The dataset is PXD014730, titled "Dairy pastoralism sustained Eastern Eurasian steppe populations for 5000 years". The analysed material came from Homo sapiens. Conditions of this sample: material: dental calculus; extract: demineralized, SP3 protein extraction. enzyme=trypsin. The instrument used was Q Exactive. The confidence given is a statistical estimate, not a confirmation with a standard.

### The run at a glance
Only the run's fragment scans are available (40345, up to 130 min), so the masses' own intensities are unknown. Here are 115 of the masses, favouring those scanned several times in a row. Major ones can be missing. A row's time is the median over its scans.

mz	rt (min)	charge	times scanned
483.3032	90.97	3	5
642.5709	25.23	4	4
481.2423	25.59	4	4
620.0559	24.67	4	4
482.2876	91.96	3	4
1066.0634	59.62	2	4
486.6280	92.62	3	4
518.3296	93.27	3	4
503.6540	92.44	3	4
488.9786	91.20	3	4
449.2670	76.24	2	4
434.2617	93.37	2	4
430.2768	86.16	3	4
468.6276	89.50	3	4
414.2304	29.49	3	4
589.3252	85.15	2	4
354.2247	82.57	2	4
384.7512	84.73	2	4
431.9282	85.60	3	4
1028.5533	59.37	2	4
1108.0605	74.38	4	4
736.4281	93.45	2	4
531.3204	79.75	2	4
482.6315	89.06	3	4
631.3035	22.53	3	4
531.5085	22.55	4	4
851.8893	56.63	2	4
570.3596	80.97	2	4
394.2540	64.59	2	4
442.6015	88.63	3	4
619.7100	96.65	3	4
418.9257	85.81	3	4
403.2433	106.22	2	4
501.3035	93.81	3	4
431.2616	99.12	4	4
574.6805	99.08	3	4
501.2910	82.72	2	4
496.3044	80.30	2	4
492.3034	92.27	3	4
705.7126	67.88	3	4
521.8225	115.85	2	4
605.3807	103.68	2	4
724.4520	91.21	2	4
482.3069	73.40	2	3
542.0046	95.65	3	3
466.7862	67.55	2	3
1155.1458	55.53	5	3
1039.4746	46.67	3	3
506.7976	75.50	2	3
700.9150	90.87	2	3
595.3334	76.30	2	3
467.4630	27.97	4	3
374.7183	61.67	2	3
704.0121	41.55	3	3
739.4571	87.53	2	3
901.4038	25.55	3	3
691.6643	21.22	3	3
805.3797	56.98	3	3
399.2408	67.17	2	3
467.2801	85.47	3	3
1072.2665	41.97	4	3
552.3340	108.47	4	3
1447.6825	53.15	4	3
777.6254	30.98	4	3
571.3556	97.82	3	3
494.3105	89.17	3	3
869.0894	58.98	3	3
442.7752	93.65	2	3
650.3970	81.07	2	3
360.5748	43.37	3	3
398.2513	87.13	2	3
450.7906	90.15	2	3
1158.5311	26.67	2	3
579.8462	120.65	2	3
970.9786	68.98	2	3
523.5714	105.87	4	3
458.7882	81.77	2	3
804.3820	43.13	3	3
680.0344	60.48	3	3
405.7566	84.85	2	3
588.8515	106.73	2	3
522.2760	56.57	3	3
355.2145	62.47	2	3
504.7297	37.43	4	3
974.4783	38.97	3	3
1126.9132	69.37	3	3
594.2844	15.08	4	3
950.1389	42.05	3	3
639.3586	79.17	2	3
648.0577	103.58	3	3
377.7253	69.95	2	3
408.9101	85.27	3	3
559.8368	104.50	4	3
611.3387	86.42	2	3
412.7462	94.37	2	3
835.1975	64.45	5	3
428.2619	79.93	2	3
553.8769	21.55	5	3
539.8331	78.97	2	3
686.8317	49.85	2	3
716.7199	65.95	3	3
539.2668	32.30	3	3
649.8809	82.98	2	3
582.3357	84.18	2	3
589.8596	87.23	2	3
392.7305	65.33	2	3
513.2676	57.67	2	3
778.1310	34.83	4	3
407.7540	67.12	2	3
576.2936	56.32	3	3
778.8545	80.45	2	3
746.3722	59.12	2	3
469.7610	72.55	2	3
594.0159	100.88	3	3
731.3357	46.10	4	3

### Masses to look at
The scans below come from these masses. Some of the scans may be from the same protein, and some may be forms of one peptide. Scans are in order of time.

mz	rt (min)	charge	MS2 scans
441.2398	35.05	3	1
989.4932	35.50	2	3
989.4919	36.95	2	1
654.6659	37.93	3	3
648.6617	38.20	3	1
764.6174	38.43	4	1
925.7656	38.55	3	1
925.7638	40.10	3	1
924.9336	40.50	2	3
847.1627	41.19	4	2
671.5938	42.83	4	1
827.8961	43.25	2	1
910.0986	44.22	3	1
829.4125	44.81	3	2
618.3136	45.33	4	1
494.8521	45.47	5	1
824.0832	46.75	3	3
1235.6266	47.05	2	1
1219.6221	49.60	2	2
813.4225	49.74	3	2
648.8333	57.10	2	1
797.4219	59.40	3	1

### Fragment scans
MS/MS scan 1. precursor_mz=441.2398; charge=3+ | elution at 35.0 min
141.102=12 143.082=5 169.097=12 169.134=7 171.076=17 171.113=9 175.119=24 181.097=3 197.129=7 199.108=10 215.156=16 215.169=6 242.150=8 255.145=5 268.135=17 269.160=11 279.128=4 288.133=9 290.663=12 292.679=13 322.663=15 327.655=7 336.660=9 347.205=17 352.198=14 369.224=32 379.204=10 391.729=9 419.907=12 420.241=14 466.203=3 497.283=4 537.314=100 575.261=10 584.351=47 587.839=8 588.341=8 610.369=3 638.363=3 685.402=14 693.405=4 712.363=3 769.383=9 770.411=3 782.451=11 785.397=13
Assignment: M[+15.9949]PSRSPLPAPPR
Probability: 40%
Protein: Extracellular matrix protein 2 (ECM2, O94769), if the peptide is right
Peak labels:
141.102 → int(PA-CO)
169.097 → int(PA)
175.119 → y1
181.097 → b2-CH4SO
255.145 → y2-NH3
269.160 → y5 2+
279.128 → b5-H2O 2+
288.133 → b5 2+
327.655 → b6-H2O 2+
336.660 → b6 2+
352.198 → y3-NH3
369.224 → y3
419.907 → precursor-CH4SO 3+
420.241 → precursor-CH4SO 3+ isotope
537.314 → y5
575.261 → b5
587.839 → y11 2+
588.341 → y11 2+ isotope
638.363 → int(PSRSPL)
785.397 → b7

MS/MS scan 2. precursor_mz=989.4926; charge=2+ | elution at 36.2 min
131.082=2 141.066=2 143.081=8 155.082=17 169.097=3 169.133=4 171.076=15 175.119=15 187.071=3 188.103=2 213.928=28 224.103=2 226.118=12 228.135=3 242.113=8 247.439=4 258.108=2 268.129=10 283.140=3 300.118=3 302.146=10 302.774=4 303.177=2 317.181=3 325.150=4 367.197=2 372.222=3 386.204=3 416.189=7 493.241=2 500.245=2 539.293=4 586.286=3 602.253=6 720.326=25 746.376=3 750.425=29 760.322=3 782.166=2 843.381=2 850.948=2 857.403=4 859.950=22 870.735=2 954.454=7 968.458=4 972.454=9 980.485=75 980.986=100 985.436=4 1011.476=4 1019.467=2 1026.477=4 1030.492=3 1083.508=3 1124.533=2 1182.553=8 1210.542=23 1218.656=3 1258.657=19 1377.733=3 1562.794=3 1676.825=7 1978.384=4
Assignment: SGDRGETGPAGPAGP[+15.9949]VGPVGAR
Probability: 35%
Protein: Collagen alpha-1(I) chain (COL1A1, P02452), if the peptide is right
Peak labels:
143.081 → int(GP[+15.9949]-CO)
155.082 → int(GP)
169.097 → int(PA)
171.076 → int(GP[+15.9949])
175.119 → y1
187.071 → int(GE)
226.118 → int(GPA)
228.135 → int(VGA)
242.113 → int(AGP[+15.9949])
283.140 → int(GPAG)
303.177 → y3
367.197 → int(P[+15.9949]VGP)
416.189 → b4
539.293 → y6-NH3
602.253 → b6
760.322 → b8
850.948 → y19-H2O 2+
859.950 → y19 2+
980.485 → precursor-H2O 2+
980.986 → precursor-NH3 2+
985.436 → b11
1182.553 → a14
1210.542 → b14
1218.656 → y14
1258.657 → y15-NH3
1562.794 → y18

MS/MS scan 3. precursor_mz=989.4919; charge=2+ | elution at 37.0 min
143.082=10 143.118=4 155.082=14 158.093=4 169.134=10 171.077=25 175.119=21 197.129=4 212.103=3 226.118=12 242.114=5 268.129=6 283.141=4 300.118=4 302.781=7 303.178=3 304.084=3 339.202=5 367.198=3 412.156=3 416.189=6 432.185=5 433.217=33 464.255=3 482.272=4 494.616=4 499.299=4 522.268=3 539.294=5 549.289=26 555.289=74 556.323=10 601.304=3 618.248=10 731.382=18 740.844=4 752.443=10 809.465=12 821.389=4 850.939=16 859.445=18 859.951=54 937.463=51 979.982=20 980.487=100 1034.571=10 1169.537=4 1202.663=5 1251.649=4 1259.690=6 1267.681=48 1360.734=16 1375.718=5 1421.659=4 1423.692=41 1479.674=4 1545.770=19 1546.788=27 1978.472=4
Assignment: not identified

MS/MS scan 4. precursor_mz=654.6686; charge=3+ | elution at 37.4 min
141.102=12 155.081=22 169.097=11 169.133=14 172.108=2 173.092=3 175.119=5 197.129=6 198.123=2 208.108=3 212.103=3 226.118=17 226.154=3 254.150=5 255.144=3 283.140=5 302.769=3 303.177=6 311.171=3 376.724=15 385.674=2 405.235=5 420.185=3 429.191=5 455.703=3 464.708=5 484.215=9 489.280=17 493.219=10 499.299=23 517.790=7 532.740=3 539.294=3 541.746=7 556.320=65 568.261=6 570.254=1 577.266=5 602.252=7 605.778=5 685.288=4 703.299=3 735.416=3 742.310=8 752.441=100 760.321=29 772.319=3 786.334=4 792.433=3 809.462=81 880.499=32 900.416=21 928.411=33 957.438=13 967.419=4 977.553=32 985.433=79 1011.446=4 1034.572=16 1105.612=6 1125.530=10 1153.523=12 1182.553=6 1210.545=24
Assignment: SGDRGETGPAGPAGPVGPVGAR
Probability: 99%
Protein: Collagen alpha-1(I) chain (COL1A1, P02452)
Peak labels:
141.102 → int(PA-CO)
155.081 → int(GP)
169.097 → int(PA)
169.133 → int(PV-CO)
175.119 → y1
197.129 → int(PV)
226.118 → int(GPA)
254.150 → int(GPV)
283.140 → int(GPAG)
303.177 → y3
311.171 → int(GPVG)
376.724 → y8 2+
405.235 → y9 2+
420.185 → b9-H2O 2+
429.191 → b9 2+
455.703 → b10-H2O 2+
464.708 → b10 2+
484.215 → b11-H2O 2+
489.280 → y11 2+
493.219 → b11 2+
499.299 → y5
517.790 → y12 2+
532.740 → b12-H2O 2+
539.294 → y6-NH3
541.746 → b12 2+
556.320 → y6
568.261 → b13-H2O 2+
577.266 → b13 2+
602.252 → b6
605.778 → b14 2+
685.288 → b7-H2O
703.299 → b7
735.416 → y8-NH3
742.310 → b8-H2O
752.441 → y8
760.321 → b8
792.433 → y9-NH3
809.462 → y9
880.499 → y10
900.416 → a10
928.411 → b10
957.438 → a11
967.419 → b11-H2O
977.553 → y11
985.433 → b11
1034.572 → y12
1105.612 → y13
1125.530 → a13
1153.523 → b13
1182.553 → a14
1210.545 → b14

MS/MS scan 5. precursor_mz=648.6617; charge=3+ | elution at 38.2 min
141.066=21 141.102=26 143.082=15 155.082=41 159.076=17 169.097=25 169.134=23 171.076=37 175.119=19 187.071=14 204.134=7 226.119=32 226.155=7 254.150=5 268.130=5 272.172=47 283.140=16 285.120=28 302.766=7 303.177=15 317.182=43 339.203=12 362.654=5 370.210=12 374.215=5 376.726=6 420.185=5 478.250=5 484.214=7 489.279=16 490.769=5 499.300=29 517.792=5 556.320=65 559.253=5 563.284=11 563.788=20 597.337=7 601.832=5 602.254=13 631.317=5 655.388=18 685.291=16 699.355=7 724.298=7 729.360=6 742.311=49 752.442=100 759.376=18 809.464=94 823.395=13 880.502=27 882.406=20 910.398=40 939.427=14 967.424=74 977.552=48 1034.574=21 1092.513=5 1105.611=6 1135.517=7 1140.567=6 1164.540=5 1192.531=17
Against scan 4, this peptide measures about 18.02 Da lighter. Shared peaks include that scan's y8 2+, y9, y10, y11, y11 2+, y12, y12 2+ and y13. Shifted by that mass, divided by the ion's charge: scan 4's b7 to 685.291, b8 to 742.311, b9 2+ to 420.185, b10 to 910.398, b11 to 967.424.
Assignment: SGDRGET[-18.0106]GPAGPAGPVGPVGAR
Probability: 85%
Protein: Collagen alpha-1(I) chain (COL1A1, P02452)
Peak labels:
141.066 → int(T[-18.0106]G)
141.102 → int(PA-CO)
155.082 → int(GP)
159.076 → int(GE-CO)
169.097 → int(PA)
175.119 → y1
187.071 → int(GE)
226.119 → int(GPA)
254.150 → int(GPV)
283.140 → int(GPAG)
303.177 → y3
362.654 → b8-H2O 2+
376.726 → y8 2+
420.185 → b9 2+
484.214 → b11 2+
489.279 → y11 2+
499.300 → y5
517.792 → y12 2+
556.320 → y6
559.253 → b13-H2O 2+
601.832 → y14 2+
602.254 → b6
655.388 → y7
685.291 → b7
724.298 → b8-H2O
742.311 → b8
752.442 → y8
809.464 → y9
880.502 → y10
882.406 → a10
910.398 → b10
939.427 → a11
967.424 → b11
977.552 → y11
1034.574 → y12
1105.611 → y13
1135.517 → b13
1164.540 → a14
1192.531 → b14

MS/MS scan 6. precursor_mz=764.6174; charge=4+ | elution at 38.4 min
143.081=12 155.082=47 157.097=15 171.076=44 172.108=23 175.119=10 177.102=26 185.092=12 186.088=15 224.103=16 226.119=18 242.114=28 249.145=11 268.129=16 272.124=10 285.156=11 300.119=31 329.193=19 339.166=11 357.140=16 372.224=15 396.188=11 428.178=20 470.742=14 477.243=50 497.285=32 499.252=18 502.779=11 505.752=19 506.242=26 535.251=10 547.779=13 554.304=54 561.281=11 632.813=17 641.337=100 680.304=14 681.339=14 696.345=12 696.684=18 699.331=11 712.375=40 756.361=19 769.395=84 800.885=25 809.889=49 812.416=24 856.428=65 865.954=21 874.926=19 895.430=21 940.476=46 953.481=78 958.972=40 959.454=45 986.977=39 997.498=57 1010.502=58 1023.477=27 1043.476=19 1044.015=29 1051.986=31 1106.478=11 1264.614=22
Assignment: GHRGFSGLQGPP[+15.9949]GPP[+15.9949]GSP[+15.9949]GEQGPSGASGPAGPR
Probability: 70%
Protein: Collagen alpha-1(I) chain (COL1A1, P02452), if the peptide is right
Peak labels:
143.081 → int(P[+15.9949]G-CO)
155.082 → int(GP)
157.097 → int(PS-CO)
171.076 → int(P[+15.9949]G)
175.119 → y1
185.092 → int(PS)
186.088 → int(QG)
224.103 → int(GPS-H2O)
226.119 → int(GPA)
242.114 → int(GPS)
249.145 → y5 2+
268.129 → int(GPP[+15.9949])
300.119 → int(P[+15.9949]GE)
329.193 → y3
396.188 → int(QGPP[+15.9949])
428.178 → int(P[+15.9949]GEQ)
470.742 → b9 2+
477.243 → y11 2+
497.285 → y5
499.252 → b10 2+
505.752 → y12 2+
535.251 → int(PP[+15.9949]GPP[+15.9949]G)
547.779 → b11 2+
554.304 → y6
632.813 → b13 2+
641.337 → y7
681.339 → b14 2+
699.331 → b7
712.375 → y8
769.395 → y9
800.885 → b17-H2O 2+
809.889 → b17 2+
812.416 → b8
856.428 → y10
940.476 → b9
953.481 → y11
959.454 → b20 2+
997.498 → b10
1010.502 → y12
1023.477 → b21 2+
1043.476 → b22-NH3 2+
1051.986 → b22 2+
1264.614 → b13

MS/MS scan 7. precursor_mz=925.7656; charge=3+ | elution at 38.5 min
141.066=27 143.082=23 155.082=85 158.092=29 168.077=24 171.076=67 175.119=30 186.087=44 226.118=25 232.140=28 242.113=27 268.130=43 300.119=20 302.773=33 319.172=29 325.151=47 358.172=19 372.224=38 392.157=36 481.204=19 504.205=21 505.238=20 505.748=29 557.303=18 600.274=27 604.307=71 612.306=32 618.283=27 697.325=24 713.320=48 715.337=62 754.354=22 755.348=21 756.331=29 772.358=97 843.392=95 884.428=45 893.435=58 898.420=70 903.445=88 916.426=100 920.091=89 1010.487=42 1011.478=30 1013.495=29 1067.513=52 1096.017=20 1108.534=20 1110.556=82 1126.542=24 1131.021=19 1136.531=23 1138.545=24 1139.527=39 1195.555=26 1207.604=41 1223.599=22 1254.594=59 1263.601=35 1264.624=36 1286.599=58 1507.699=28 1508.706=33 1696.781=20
Assignment: QGPSGASGERGP[+15.9949]P[+15.9949]GPM[+15.9949]GPPGLAGPP[+15.9949]GESGR
Probability: 25%
Next best: QGPSGASGERGPP[+15.9949]GP[+15.9949]M[+15.9949]GPPGLAGPP[+15.9949]GESGR (confidence 20%); QGPSGASGERGP[+15.9949]P[+15.9949]GP[+15.9949]MGPPGLAGPP[+15.9949]GESGR (confidence 15%)
Protein: Collagen alpha-1(I) chain (COL1A1, P02452), if the peptide is right
Peak labels (first sequence):
143.082 → int(GP[+15.9949]-CO)
155.082 → int(GP)
158.092 → a2
168.077 → b2-H2O
171.076 → int(GP[+15.9949])
175.119 → y1
186.087 → b2
226.118 → int(AGP)
232.140 → y2
242.113 → int(GPS)
268.130 → int(P[+15.9949]GP)
300.119 → int(P[+15.9949]GE)
319.172 → y3
325.151 → int(GPP[+15.9949]G)
358.172 → y7 2+
481.204 → b6-NH3
505.238 → y5
600.274 → y6-H2O
604.307 → y13 2+
618.283 → y6
697.325 → y7-H2O
715.337 → y7
754.354 → y8-H2O
756.331 → b16 2+
772.358 → y8
843.392 → y9
920.091 → precursor-NH3 3+
1013.495 → y11
1096.017 → y23 2+
1110.556 → y12
1131.021 → y24-NH3 2+
1139.527 → y24 2+
1207.604 → y13
1264.624 → y14
1286.599 → y28-H2O 2+
1508.706 → y16

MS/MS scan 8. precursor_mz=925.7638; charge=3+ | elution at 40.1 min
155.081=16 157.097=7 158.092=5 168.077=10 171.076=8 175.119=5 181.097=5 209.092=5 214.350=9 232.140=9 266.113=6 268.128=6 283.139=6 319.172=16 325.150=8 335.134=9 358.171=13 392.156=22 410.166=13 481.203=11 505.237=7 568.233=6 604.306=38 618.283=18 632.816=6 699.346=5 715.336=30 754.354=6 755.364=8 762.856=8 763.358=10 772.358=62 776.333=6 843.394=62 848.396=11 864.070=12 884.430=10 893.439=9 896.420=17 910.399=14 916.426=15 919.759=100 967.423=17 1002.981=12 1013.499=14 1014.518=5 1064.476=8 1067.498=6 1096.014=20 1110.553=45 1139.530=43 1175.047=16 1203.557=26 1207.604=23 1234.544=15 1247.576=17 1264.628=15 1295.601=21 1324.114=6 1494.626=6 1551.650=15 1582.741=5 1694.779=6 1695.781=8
Assignment: QGPSGASGERGPP[+15.9949]GP[+15.9949]M[+15.9949]GPPGLAGPP[+15.9949]GESGR
Probability: 75%
Protein: Collagen alpha-1(I) chain (COL1A1, P02452), if the peptide is right
Peak labels:
155.081 → int(GP)
158.092 → a2
168.077 → b2-H2O
171.076 → int(P[+15.9949]G)
175.119 → y1
232.140 → y2
266.113 → b3-NH3
268.128 → int(GPP[+15.9949])
283.139 → b3
319.172 → y3
325.150 → int(GPP[+15.9949]G)
358.171 → y7 2+
410.166 → b5-NH3
481.203 → b6-NH3
505.237 → y5
568.233 → b7-NH3
604.306 → y13 2+
618.283 → y6
632.816 → y14 2+
715.336 → y7
754.354 → y8-H2O
762.856 → y16 2+
763.358 → y16 2+ isotope
772.358 → y8
776.333 → b17-NH3 2+
843.394 → y9
864.070 → y28 3+
896.420 → y19 2+
910.399 → b20 2+
919.759 → precursor-H2O 3+
967.423 → b11-NH3
1002.981 → y21 2+
1013.499 → y11
1064.476 → b12-NH3
1067.498 → y22 2+
1096.014 → y23 2+
1110.553 → y12
1139.530 → y24 2+
1175.047 → y25 2+
1203.557 → y26 2+
1207.604 → y13
1234.544 → b14-NH3
1264.628 → y14
1295.601 → y28 2+
1324.114 → y29 2+
1494.626 → b16-NH3
1551.650 → b17-NH3
1694.779 → y18
1695.781 → y18 isotope

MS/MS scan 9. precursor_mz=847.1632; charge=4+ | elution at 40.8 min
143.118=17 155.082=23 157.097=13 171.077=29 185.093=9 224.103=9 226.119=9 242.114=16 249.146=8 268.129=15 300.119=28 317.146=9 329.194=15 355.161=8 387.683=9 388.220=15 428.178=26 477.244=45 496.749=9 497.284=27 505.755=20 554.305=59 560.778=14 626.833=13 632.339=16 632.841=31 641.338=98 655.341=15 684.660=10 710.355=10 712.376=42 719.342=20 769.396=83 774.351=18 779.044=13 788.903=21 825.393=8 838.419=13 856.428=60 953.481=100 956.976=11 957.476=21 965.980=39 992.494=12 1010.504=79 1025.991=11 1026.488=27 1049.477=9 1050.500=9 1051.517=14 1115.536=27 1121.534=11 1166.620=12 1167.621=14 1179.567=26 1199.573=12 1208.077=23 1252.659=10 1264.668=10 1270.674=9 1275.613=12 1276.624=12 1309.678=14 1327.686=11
Assignment: unknown

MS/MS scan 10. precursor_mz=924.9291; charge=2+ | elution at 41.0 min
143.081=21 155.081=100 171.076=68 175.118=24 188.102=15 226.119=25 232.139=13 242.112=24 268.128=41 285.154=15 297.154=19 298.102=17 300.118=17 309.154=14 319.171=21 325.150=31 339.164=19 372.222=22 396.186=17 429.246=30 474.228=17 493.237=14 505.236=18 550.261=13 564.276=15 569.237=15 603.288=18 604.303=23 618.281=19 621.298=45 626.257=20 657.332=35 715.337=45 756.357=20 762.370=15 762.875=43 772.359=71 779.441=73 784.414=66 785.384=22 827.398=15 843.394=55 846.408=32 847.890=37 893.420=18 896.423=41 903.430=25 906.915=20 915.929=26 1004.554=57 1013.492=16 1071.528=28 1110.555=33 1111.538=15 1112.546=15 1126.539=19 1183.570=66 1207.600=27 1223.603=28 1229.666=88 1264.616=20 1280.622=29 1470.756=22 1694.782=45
Assignment: GPP[+15.9949]GPM[+15.9949]GPP[+15.9949]GLAGPP[+15.9949]GESGR
Probability: 55%
Next best: GPP[+15.9949]GP[+15.9949]MGPP[+15.9949]GLAGPP[+15.9949]GESGR (confidence 10%); GPP[+15.9949]GPM[+15.9949]GP[+15.9949]PGLAGPP[+15.9949]GESGR (confidence 5%)
Protein: Collagen alpha-1(I) chain (COL1A1, P02452), if the peptide is right
Peak labels (first sequence):
155.081 → b2
175.118 → y1
226.119 → int(AGP)
232.139 → y2
268.128 → b3
297.154 → a4
300.118 → int(P[+15.9949]GE)
319.171 → y3
325.150 → b4
339.164 → int(AGPP[+15.9949])
505.236 → y5
569.237 → b6
618.281 → y6
626.257 → b7
715.337 → y7
772.359 → y8
843.394 → y9
847.890 → y18 2+
896.423 → y19 2+
915.929 → precursor-H2O 2+
1013.492 → y11
1126.539 → y12
1223.603 → y13
1280.622 → y14
1694.782 → y18

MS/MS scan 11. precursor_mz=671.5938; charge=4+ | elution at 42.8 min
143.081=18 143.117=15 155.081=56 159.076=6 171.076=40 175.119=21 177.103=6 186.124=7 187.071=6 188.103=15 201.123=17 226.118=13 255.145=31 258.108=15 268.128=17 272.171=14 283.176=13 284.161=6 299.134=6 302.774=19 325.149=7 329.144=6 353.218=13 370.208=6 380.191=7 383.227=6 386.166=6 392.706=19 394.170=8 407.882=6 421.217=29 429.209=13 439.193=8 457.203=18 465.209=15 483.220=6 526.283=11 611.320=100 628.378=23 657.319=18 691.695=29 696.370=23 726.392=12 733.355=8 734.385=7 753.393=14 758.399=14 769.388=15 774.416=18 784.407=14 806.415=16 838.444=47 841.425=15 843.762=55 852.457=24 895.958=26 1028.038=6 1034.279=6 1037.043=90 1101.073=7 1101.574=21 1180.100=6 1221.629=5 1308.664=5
Assignment: GPP[+15.9949]GSAGAPGKDGLNGLP[+15.9949]GPIGP[+15.9949]P[+15.9949]GP[+15.9949]RGR
Probability: 65%
Protein: Collagen alpha-1(I) chain (COL1A1, P02452), if the peptide is right
Peak labels:
143.081 → int(P[+15.9949]G-CO)
155.081 → b2
159.076 → int(SA)
171.076 → int(P[+15.9949]G)
175.119 → y1
186.124 → int(GK)
226.118 → int(GAP)
258.108 → int(P[+15.9949]GS)
268.128 → b3
283.176 → int(PGK)
284.161 → int(GLP[+15.9949])
325.149 → b4
329.144 → int(P[+15.9949]GSA)
386.166 → int(P[+15.9949]GSAG)
392.706 → y7 2+
394.170 → b5-H2O
407.882 → y12 3+
421.217 → y8 2+
457.203 → int(P[+15.9949]GSAGA)
465.209 → b6-H2O
483.220 → b6
526.283 → y10 2+
611.320 → y12 2+
691.695 → y21 3+
696.370 → y14 2+
734.385 → y23 3+
753.393 → y15 2+
784.407 → y7
838.444 → y17 2+
841.425 → y8
843.762 → y27 3+
895.958 → y18 2+
1028.038 → y21-H2O 2+
1037.043 → y21 2+
1101.073 → y23 2+
1180.100 → y25 2+
1221.629 → y12

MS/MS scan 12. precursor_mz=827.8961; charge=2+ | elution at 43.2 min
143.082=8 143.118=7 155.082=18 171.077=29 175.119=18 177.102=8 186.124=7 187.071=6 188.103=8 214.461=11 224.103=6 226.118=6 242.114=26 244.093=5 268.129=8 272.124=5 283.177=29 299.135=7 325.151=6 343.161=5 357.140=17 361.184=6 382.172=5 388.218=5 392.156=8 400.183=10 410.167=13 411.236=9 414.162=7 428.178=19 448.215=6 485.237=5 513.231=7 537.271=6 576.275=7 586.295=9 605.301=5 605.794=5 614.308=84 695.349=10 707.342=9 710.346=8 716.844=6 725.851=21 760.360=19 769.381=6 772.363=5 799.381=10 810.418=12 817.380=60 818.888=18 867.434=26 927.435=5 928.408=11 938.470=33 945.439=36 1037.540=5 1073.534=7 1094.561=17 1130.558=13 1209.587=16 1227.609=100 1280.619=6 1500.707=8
Assignment: GPSGEPGKQGPSGASGER
Probability: 99%
Protein: Collagen alpha-1(I) chain (COL1A1, P02452)
Peak labels:
155.082 → b2
175.119 → y1
186.124 → int(GK)
187.071 → int(GE)
224.103 → b3-H2O
242.114 → b3
283.177 → int(PGK)
299.135 → b4
361.184 → y3
400.183 → a5
410.167 → b5-H2O
411.236 → int(PGKQ)
428.178 → b5
448.215 → y4
537.271 → y11 2+
576.275 → y6
605.301 → y13-H2O 2+
605.794 → y13-NH3 2+
614.308 → y13 2+
707.342 → y15 2+
710.346 → b8
760.360 → y8
799.381 → y17 2+
817.380 → y9
818.888 → precursor-H2O 2+
927.435 → y10-H2O
928.408 → y10-NH3
945.439 → y10
1073.534 → y11
1130.558 → y12
1209.587 → y13-H2O
1227.609 → y13
1500.707 → y16

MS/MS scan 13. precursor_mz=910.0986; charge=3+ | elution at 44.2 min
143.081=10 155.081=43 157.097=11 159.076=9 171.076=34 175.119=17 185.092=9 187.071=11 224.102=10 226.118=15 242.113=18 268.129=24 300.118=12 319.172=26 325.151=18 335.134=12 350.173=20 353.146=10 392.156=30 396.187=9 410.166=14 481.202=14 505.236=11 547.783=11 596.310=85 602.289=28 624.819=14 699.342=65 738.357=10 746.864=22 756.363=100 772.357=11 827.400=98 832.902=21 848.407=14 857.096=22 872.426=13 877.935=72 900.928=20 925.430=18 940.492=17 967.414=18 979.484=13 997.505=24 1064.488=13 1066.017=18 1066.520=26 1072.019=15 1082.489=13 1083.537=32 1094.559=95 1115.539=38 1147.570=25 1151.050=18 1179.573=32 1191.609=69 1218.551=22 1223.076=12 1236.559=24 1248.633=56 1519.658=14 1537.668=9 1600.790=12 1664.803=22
Assignment: Q[+0.9840]GPSGASGERGPPGP[+15.9949]MGPPGLAGPPGESGR
Probability: 65%
Next best: Q[+0.9840]GPSGASGERGPPGPM[+15.9949]GPPGLAGPPGESGR (confidence 35%)
Protein: Collagen alpha-1(I) chain (COL1A1, P02452)
Peak labels (first sequence):
143.081 → int(GP[+15.9949]-CO)
155.081 → int(GP)
157.097 → int(PS-CO)
159.076 → a2
171.076 → int(GP[+15.9949])
175.119 → y1
185.092 → int(PS)
187.071 → b2
224.102 → int(GPS-H2O)
226.118 → int(AGP)
242.113 → int(GPS)
268.129 → int(PGP[+15.9949])
319.172 → y3
350.173 → y7 2+
353.146 → b4-H2O
410.166 → b5-H2O
481.202 → b6-H2O
505.236 → y5
547.783 → y12 2+
596.310 → y13 2+
602.289 → y6
624.819 → y14 2+
699.342 → y7
738.357 → y8-H2O
746.864 → y16 2+
756.363 → y8
827.400 → y9
872.426 → y19 2+
940.492 → y10
967.414 → b11-H2O
997.505 → y11
1072.019 → y23 2+
1082.489 → b12
1094.559 → y12
1115.539 → y24 2+
1151.050 → y25 2+
1179.573 → y26 2+
1191.609 → y13
1218.551 → b14-H2O
1223.076 → y27 2+
1236.559 → b14
1248.633 → y14
1519.658 → b17-H2O
1537.668 → b17

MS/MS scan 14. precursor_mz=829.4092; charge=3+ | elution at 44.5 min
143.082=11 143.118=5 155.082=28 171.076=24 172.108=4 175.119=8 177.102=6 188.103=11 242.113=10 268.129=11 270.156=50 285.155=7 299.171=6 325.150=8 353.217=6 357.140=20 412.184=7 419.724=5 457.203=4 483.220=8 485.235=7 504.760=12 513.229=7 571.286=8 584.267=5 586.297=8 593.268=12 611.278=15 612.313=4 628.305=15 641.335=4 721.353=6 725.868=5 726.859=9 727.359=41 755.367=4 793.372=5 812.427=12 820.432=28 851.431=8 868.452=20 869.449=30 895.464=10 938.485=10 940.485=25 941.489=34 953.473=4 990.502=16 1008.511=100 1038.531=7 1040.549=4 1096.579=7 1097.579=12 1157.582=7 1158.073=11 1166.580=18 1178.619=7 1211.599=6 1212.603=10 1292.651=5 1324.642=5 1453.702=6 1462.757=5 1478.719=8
Assignment: GPP[+15.9949]GSAGAP[+15.9949]GKDGLNGLP[+15.9949]GPIGP[+15.9949]P[+15.9949]GP[+15.9949]R
Probability: 35%
Protein: Collagen alpha-1(I) chain (COL1A1, P02452), if the peptide is right
Peak labels:
155.082 → b2
175.119 → y1
242.113 → int(GAP[+15.9949])
268.129 → b3
270.156 → y2-H2O
285.155 → int(GLN)
299.171 → int(P[+15.9949]GK)
325.150 → b4
412.184 → b5
419.724 → y8 2+
457.203 → int(P[+15.9949]GSAGA)
483.220 → b6
504.760 → y10 2+
571.286 → y5
593.268 → b8-H2O
611.278 → b8
628.305 → y6
895.464 → y9
938.485 → y19 2+
1008.511 → y10
1157.582 → y25-H2O 2+
1158.073 → y25-NH3 2+
1166.580 → y25 2+
1178.619 → y12
1292.651 → y13
1462.757 → y15
1478.719 → b17

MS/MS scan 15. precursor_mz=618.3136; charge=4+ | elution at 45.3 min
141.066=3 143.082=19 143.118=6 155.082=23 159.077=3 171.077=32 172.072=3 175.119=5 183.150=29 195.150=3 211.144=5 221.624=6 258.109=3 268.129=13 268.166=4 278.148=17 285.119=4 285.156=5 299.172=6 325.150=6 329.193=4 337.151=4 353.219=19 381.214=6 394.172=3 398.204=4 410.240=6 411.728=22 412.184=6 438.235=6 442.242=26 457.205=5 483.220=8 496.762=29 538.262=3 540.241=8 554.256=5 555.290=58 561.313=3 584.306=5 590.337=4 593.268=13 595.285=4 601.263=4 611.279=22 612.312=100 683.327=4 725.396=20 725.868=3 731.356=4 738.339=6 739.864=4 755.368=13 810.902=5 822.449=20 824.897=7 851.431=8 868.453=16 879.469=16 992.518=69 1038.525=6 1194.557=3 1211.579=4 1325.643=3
Assignment: GPP[+15.9949]GSAGAP[+15.9949]GKDGLNGLP[+15.9949]GPIGP[+15.9949]P[+15.9949]GPR
Probability: 70%
Protein: Collagen alpha-1(I) chain (COL1A1, P02452), if the peptide is right
Peak labels:
141.066 → int(SA-H2O)
143.082 → int(P[+15.9949]G-CO)
155.082 → b2
159.077 → int(SA)
171.077 → int(P[+15.9949]G)
172.072 → int(NG)
175.119 → y1
183.150 → int(PI-CO)
211.144 → int(PI)
221.624 → y4 2+
258.109 → int(P[+15.9949]GS)
268.129 → b3
268.166 → int(GPI)
278.148 → y5 2+
285.156 → int(GLN)
299.172 → int(P[+15.9949]GK)
325.150 → b4
329.193 → y3
381.214 → int(LP[+15.9949]GP)
394.172 → b5-H2O
398.204 → int(NGLP[+15.9949])
411.728 → y8 2+
412.184 → b5
438.235 → int(P[+15.9949]GPIG)
442.242 → y4
457.205 → int(P[+15.9949]GSAGA)
483.220 → b6
496.762 → y10 2+
538.262 → y5-NH3
540.241 → b7
555.290 → y5
584.306 → int(P[+15.9949]GKDGL)
593.268 → b8-H2O
595.285 → y6-NH3
611.279 → b8
612.312 → y6
683.327 → b16 2+
725.396 → y7
731.356 → b17-NH3 2+
739.864 → b17 2+
822.449 → y8
824.897 → b19 2+
879.469 → y9
992.518 → y10

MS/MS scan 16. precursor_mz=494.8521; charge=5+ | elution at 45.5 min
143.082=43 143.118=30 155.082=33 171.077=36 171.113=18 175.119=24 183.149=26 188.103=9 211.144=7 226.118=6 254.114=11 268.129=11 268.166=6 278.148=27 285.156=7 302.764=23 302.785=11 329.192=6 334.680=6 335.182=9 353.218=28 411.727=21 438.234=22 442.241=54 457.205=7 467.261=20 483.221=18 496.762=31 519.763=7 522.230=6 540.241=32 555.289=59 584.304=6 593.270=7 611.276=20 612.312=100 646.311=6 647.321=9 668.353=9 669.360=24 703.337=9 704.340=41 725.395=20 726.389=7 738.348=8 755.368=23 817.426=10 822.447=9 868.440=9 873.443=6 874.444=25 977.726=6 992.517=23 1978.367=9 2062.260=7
Assignment: GPP[+15.9949]GSAGAP[+15.9949]GKDGLNGLP[+15.9949]GPIGP[+15.9949]P[+15.9949]GPR
Probability: 70%
Protein: Collagen alpha-1(I) chain (COL1A1, P02452), if the peptide is right
Peak labels:
143.082 → int(P[+15.9949]G-CO)
143.118 → int(GL-CO)
155.082 → b2
171.077 → int(P[+15.9949]G)
171.113 → int(GL)
175.119 → y1
183.149 → int(PI-CO)
211.144 → int(PI)
268.129 → b3
268.166 → int(GPI)
278.148 → y5 2+
285.156 → int(GLN)
329.192 → y3
411.727 → y8 2+
438.234 → int(P[+15.9949]GPIG)
442.241 → y4
457.205 → int(P[+15.9949]GSAGA)
483.221 → b6
496.762 → y10 2+
522.230 → b7-H2O
540.241 → b7
555.289 → y5
584.304 → int(P[+15.9949]GKDGL)
593.270 → b8-H2O
611.276 → b8
612.312 → y6
725.395 → y7
822.447 → y8
992.517 → y10

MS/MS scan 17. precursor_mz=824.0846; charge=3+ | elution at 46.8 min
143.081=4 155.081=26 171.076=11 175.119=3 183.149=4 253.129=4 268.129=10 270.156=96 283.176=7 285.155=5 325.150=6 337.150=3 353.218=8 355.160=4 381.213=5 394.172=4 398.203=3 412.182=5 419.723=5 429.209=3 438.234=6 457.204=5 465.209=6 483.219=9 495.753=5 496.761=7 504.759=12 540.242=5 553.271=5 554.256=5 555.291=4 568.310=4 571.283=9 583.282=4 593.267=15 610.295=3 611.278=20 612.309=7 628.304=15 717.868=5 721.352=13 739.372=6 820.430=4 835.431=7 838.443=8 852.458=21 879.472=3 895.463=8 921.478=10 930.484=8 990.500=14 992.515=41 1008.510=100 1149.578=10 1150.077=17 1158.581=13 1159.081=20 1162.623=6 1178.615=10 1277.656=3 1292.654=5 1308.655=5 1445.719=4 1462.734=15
Assignment: GPP[+15.9949]GSAGAPGKDGLNGLP[+15.9949]GPIGP[+15.9949]P[+15.9949]GP[+15.9949]R
Probability: 75%
Protein: Collagen alpha-1(I) chain (COL1A1, P02452), if the peptide is right
Peak labels:
143.081 → int(P[+15.9949]G-CO)
155.081 → b2
171.076 → int(P[+15.9949]G)
175.119 → y1
268.129 → b3
270.156 → y2-H2O
283.176 → int(PGK)
285.155 → int(GLN)
325.150 → b4
355.160 → int(PP[+15.9949]GS)
381.213 → int(LP[+15.9949]GP)
394.172 → b5-H2O
398.203 → int(PGKD)
412.182 → b5
419.723 → y8 2+
438.234 → int(P[+15.9949]GPIG)
457.204 → int(P[+15.9949]GSAGA)
465.209 → b6-H2O
483.219 → b6
504.759 → y10 2+
540.242 → b7
554.256 → y5-NH3
568.310 → int(PGKDGL)
571.283 → y5
583.282 → a8
593.267 → b8-H2O
611.278 → b8
628.304 → y6
838.443 → y8
895.463 → y9
921.478 → y19-H2O 2+
930.484 → y19 2+
1008.510 → y10
1149.578 → y25-H2O 2+
1150.077 → y25-NH3 2+
1158.581 → y25 2+
1159.081 → y25 2+ isotope
1178.615 → y12
1292.654 → y13
1462.734 → b17

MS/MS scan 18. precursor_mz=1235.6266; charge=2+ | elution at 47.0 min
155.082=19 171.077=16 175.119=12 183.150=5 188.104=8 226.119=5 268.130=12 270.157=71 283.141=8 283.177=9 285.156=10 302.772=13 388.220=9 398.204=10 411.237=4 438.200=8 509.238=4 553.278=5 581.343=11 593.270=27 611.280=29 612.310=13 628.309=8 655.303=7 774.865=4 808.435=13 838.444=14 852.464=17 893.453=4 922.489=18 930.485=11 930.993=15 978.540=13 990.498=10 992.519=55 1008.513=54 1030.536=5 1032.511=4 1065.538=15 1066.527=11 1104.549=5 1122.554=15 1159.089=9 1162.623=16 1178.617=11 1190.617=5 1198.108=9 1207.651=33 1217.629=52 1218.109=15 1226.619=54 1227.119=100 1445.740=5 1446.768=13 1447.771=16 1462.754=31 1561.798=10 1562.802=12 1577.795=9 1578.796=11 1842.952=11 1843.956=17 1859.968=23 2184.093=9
Assignment: GPP[+15.9949]GSAGAPGKDGLNGLP[+15.9949]GPIGP[+15.9949]P[+15.9949]GP[+15.9949]R
Probability: 10%
Next best: GPP[+15.9949]GSAGAPGKDGLNGLP[+15.9949]GP[+15.9949]IGPP[+15.9949]GP[+15.9949]R (confidence 10%); GPP[+15.9949]GSAGAPGKDGLNGLP[+15.9949]GP[+15.9949]IGP[+15.9949]P[+15.9949]GPR (confidence 10%)
Protein: Collagen alpha-1(I) chain (COL1A1, P02452), if the peptide is right
Peak labels (first sequence):
155.082 → b2
171.077 → int(P[+15.9949]G)
175.119 → y1
226.119 → int(GAP)
268.130 → b3
270.157 → y2-H2O
283.141 → int(GAPG)
283.177 → int(PGK)
285.156 → int(GLN)
398.204 → int(PGKD)
593.270 → b8-H2O
611.280 → b8
628.309 → y6
838.444 → y8
893.453 → b11
930.485 → y19 2+
930.993 → y19 2+ isotope
1008.513 → y10
1178.617 → y12
1198.108 → y26-H2O 2+
1226.619 → precursor-H2O 2+
1227.119 → precursor-NH3 2+
1445.740 → y15-NH3
1577.795 → y16
1578.796 → y16 isotope
1842.952 → b21
1843.956 → b21 isotope
1859.968 → y19

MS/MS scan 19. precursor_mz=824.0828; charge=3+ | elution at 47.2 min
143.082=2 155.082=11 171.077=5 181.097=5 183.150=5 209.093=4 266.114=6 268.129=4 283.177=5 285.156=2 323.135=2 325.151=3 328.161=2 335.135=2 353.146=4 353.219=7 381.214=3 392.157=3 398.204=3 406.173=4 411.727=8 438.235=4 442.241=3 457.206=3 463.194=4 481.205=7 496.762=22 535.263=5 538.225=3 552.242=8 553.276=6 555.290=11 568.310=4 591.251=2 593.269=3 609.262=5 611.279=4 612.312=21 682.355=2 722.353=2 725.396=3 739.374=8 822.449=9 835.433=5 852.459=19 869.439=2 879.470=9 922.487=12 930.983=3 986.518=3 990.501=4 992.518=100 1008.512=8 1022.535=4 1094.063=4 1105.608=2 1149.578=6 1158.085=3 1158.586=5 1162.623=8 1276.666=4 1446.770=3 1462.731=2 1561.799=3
Assignment: GP[+15.9949]P[+15.9949]GSAGAPGKDGLNGLP[+15.9949]GPIGP[+15.9949]P[+15.9949]GPR
Probability: 45%
Next best: GP[+15.9949]P[+15.9949]GSAGAPGKDGLNGLP[+15.9949]GPIGP[+15.9949]PGP[+15.9949]R (confidence 5%); GP[+15.9949]P[+15.9949]GSAGAPGKDGLNGLP[+15.9949]GPIGPP[+15.9949]GP[+15.9949]R (confidence 5%)
Protein: Collagen alpha-1(I) chain (COL1A1, P02452), if the peptide is right
Peak labels (first sequence):
143.082 → a2
155.082 → int(PG)
171.077 → b2
266.114 → b3-H2O
268.129 → int(P[+15.9949]GP)
283.177 → int(PGK)
285.156 → int(GLN)
323.135 → b4-H2O
381.214 → int(LP[+15.9949]GP)
398.204 → int(PGKD)
411.727 → y8 2+
438.235 → int(P[+15.9949]GPIG)
442.241 → y4
457.206 → int(P[+15.9949]GSAGA)
481.205 → b6-H2O
496.762 → y10 2+
538.225 → b7-H2O
555.290 → y5
568.310 → int(PGKDGL)
609.262 → b8-H2O
612.312 → y6
725.396 → y7
822.449 → y8
879.470 → y9
922.487 → y19 2+
986.518 → y21 2+
992.518 → y10
1094.063 → y24 2+
1105.608 → y11
1162.623 → y12
1276.666 → y13
1446.770 → y15
1561.799 → y16

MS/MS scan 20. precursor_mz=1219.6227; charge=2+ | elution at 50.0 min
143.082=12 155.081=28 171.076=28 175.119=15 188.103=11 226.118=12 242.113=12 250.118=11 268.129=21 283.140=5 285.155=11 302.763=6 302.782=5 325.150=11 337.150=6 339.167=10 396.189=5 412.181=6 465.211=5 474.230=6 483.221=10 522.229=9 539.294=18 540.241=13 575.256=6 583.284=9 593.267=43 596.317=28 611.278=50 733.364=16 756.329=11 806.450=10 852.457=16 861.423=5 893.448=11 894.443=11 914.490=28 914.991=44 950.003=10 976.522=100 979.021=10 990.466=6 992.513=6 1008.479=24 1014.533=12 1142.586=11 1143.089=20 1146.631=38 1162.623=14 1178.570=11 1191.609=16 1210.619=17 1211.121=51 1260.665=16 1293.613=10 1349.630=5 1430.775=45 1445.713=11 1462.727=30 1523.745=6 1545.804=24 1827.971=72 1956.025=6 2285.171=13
Assignment: GPP[+15.9949]GSAGAPGKDGLNGLP[+15.9949]GPIGPP[+15.9949]GPR
Probability: 65%
Protein: Collagen alpha-1(I) chain (COL1A1, P02452), if the peptide is right
Peak labels:
143.082 → int(P[+15.9949]G-CO)
155.081 → b2
171.076 → int(P[+15.9949]G)
175.119 → y1
226.118 → int(GAP)
250.118 → b3-H2O
268.129 → b3
283.140 → int(GAPG)
285.155 → int(GLN)
325.150 → b4
412.181 → b5
465.211 → b6-H2O
483.221 → b6
522.229 → b7-H2O
539.294 → y5
540.241 → b7
583.284 → a8
593.267 → b8-H2O
596.317 → y6
611.278 → b8
806.450 → y8
893.448 → b11
914.490 → y19 2+
914.991 → y19 2+ isotope
950.003 → y20 2+
976.522 → y10
990.466 → b12-H2O
1008.479 → b12
1142.586 → y25 2+
1143.089 → y25 2+ isotope
1146.631 → y12
1178.570 → b14
1210.619 → precursor-H2O 2+
1211.121 → precursor-NH3 2+
1260.665 → y13
1430.775 → y15
1445.713 → b17-NH3
1462.727 → b17
1545.804 → y16
1827.971 → y19
1956.025 → y21

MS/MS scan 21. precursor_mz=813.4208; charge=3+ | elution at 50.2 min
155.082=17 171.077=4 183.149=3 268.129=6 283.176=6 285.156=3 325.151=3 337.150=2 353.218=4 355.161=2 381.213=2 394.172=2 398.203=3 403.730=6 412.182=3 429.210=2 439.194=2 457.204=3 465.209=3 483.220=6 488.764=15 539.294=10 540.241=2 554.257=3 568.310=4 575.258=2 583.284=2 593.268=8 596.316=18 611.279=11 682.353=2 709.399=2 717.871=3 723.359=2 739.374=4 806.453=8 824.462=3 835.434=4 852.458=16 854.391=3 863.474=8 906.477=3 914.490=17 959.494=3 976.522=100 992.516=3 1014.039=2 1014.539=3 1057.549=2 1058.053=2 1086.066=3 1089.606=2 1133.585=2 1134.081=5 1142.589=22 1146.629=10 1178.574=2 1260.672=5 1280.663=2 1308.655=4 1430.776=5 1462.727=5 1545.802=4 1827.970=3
Assignment: GPP[+15.9949]GSAGAPGKDGLNGLP[+15.9949]GPIGPP[+15.9949]GPR
Probability: 65%
Protein: Collagen alpha-1(I) chain (COL1A1, P02452), if the peptide is right
Peak labels:
155.082 → b2
171.077 → int(P[+15.9949]G)
268.129 → b3
283.176 → int(PGK)
285.156 → int(GLN)
325.151 → b4
355.161 → int(PP[+15.9949]GS)
381.213 → int(LP[+15.9949]GP)
394.172 → b5-H2O
398.203 → int(PGKD)
403.730 → y8 2+
412.182 → b5
457.204 → int(P[+15.9949]GSAGA)
465.209 → b6-H2O
483.220 → b6
488.764 → y10 2+
539.294 → y5
540.241 → b7
568.310 → int(PGKDGL)
583.284 → a8
593.268 → b8-H2O
596.316 → y6
611.279 → b8
709.399 → y7
723.359 → b17-NH3 2+
806.453 → y8
863.474 → y9
914.490 → y19 2+
959.494 → y10-NH3
976.522 → y10
1014.039 → y22 2+
1014.539 → y22 2+ isotope
1057.549 → y23 2+
1058.053 → y23 2+ isotope
1086.066 → y24 2+
1089.606 → y11
1133.585 → y25-H2O 2+
1134.081 → y25-NH3 2+
1142.589 → y25 2+
1146.629 → y12
1178.574 → b14
1260.672 → y13
1430.776 → y15
1462.727 → b17
1545.802 → y16
1827.970 → y19

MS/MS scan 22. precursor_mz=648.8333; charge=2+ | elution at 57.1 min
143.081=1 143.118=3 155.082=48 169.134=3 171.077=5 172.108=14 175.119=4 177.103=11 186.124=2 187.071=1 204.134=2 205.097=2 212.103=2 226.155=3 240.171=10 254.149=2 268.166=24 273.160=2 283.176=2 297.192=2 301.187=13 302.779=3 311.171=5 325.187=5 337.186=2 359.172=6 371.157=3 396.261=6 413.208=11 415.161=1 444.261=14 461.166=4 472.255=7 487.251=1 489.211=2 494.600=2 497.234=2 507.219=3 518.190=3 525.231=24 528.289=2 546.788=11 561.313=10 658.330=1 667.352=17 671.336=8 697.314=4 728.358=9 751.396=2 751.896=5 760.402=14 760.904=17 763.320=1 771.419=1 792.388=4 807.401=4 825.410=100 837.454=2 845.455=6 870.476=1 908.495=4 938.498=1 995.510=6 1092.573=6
Assignment: GFPGLPGPSGEPGK
Probability: 99%
Protein: Collagen alpha-1(I) chain (COL1A1, P02452) (or a close relative)
Peak labels:
155.082 → int(PG)
177.103 → a2
186.124 → y2-H2O
187.071 → int(GE)
204.134 → y2
205.097 → b2
268.166 → int(PGL)
283.176 → y3-H2O
301.187 → y3
325.187 → int(GLPG)
359.172 → b4
371.157 → int(PSGE)
413.208 → y9 2+
444.261 → a5
472.255 → b5
487.251 → y5
525.231 → int(PGPSGE)
546.788 → y12 2+
671.336 → y7
728.358 → y8
807.401 → y9-H2O
825.410 → y9
938.498 → y10
995.510 → y11
1092.573 → y12

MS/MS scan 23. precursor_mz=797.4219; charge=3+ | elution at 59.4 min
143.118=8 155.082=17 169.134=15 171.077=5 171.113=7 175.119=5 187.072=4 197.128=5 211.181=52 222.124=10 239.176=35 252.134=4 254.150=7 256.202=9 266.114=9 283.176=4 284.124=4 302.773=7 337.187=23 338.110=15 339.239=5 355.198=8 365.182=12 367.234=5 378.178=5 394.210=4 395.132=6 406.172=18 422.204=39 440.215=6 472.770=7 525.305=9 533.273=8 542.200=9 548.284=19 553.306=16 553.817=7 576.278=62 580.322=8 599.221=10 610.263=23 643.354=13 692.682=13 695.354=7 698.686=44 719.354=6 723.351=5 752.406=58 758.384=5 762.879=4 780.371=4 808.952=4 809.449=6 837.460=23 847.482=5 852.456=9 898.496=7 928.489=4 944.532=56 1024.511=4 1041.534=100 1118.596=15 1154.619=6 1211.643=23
Assignment: GPPGSAGAPGKDGLNGLPGPIGPPGPR
Probability: 90%
Protein: Collagen alpha-1(I) chain (COL1A1, P02452)
Peak labels:
155.082 → b2
175.119 → y1
252.134 → b3
378.178 → b5-H2O
472.770 → y10 2+
580.322 → y6
847.482 → y9
898.496 → y19 2+
944.532 → y10
1118.596 → y25 2+

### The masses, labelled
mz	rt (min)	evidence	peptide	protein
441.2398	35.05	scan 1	M[+15.9949]PSRSPLPAPPR (only a guess)	ECM2, if the peptide is right
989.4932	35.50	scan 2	SGDRGETGPAGPAGP[+15.9949]VGPVGAR (only a guess)	COL1A1, if the peptide is right
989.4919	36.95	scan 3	not assigned	-
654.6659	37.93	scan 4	SGDRGETGPAGPAGPVGPVGAR	COL1A1
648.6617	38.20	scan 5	SGDRGET[-18.0106]GPAGPAGPVGPVGAR	COL1A1
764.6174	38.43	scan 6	GHRGFSGLQGPP[+15.9949]GPP[+15.9949]GSP[+15.9949]GEQGPSGASGPAGPR (uncertain)	COL1A1, if the peptide is right
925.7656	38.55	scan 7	QGPSGASGERGP[+15.9949]P[+15.9949]GPM[+15.9949]GPPGLAGPP[+15.9949]GESGR (only a guess)	COL1A1, if the peptide is right
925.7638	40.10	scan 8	QGPSGASGERGPP[+15.9949]GP[+15.9949]M[+15.9949]GPPGLAGPP[+15.9949]GESGR (uncertain)	COL1A1, if the peptide is right
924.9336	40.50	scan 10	GPP[+15.9949]GPM[+15.9949]GPP[+15.9949]GLAGPP[+15.9949]GESGR (uncertain)	COL1A1, if the peptide is right
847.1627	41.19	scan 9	not assigned	-
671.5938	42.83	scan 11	GPP[+15.9949]GSAGAPGKDGLNGLP[+15.9949]GPIGP[+15.9949]P[+15.9949]GP[+15.9949]RGR (uncertain)	COL1A1, if the peptide is right
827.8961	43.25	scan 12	GPSGEPGKQGPSGASGER	COL1A1
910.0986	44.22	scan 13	Q[+0.9840]GPSGASGERGPPGP[+15.9949]MGPPGLAGPPGESGR (site uncertain)	COL1A1
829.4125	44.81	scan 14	GPP[+15.9949]GSAGAP[+15.9949]GKDGLNGLP[+15.9949]GPIGP[+15.9949]P[+15.9949]GP[+15.9949]R (only a guess)	COL1A1, if the peptide is right
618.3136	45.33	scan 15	GPP[+15.9949]GSAGAP[+15.9949]GKDGLNGLP[+15.9949]GPIGP[+15.9949]P[+15.9949]GPR (uncertain)	COL1A1, if the peptide is right
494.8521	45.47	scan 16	GPP[+15.9949]GSAGAP[+15.9949]GKDGLNGLP[+15.9949]GPIGP[+15.9949]P[+15.9949]GPR (uncertain)	COL1A1, if the peptide is right
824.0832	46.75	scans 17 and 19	GPP[+15.9949]GSAGAPGKDGLNGLP[+15.9949]GPIGP[+15.9949]P[+15.9949]GP[+15.9949]R (uncertain)	COL1A1, if the peptide is right
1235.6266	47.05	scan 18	GPP[+15.9949]GSAGAPGKDGLNGLP[+15.9949]GPIGP[+15.9949]P[+15.9949]GP[+15.9949]R (only a guess)	COL1A1, if the peptide is right
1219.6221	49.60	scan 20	GPP[+15.9949]GSAGAPGKDGLNGLP[+15.9949]GPIGPP[+15.9949]GPR (uncertain)	COL1A1, if the peptide is right
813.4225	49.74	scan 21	GPP[+15.9949]GSAGAPGKDGLNGLP[+15.9949]GPIGPP[+15.9949]GPR (uncertain)	COL1A1, if the peptide is right
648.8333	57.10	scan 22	GFPGLPGPSGEPGK	COL1A1 (or a close relative)
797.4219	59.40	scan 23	GPPGSAGAPGKDGLNGLPGPIGPPGPR	COL1A1

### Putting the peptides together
- Scans 4, 5, 12, 13, 22 and 23: 5 peptides of Collagen alpha-1(I) chain (COL1A1, P02452). These scans cover residues 971-1014, 1063-1084 and 1142-1168 of its 1464 residues. 1 of the peptides could also come from a close relative. Scans 2, 6, 7, 8, 10, 11, 14, 15, 16, 17, 18, 19, 20 and 21 may belong here too.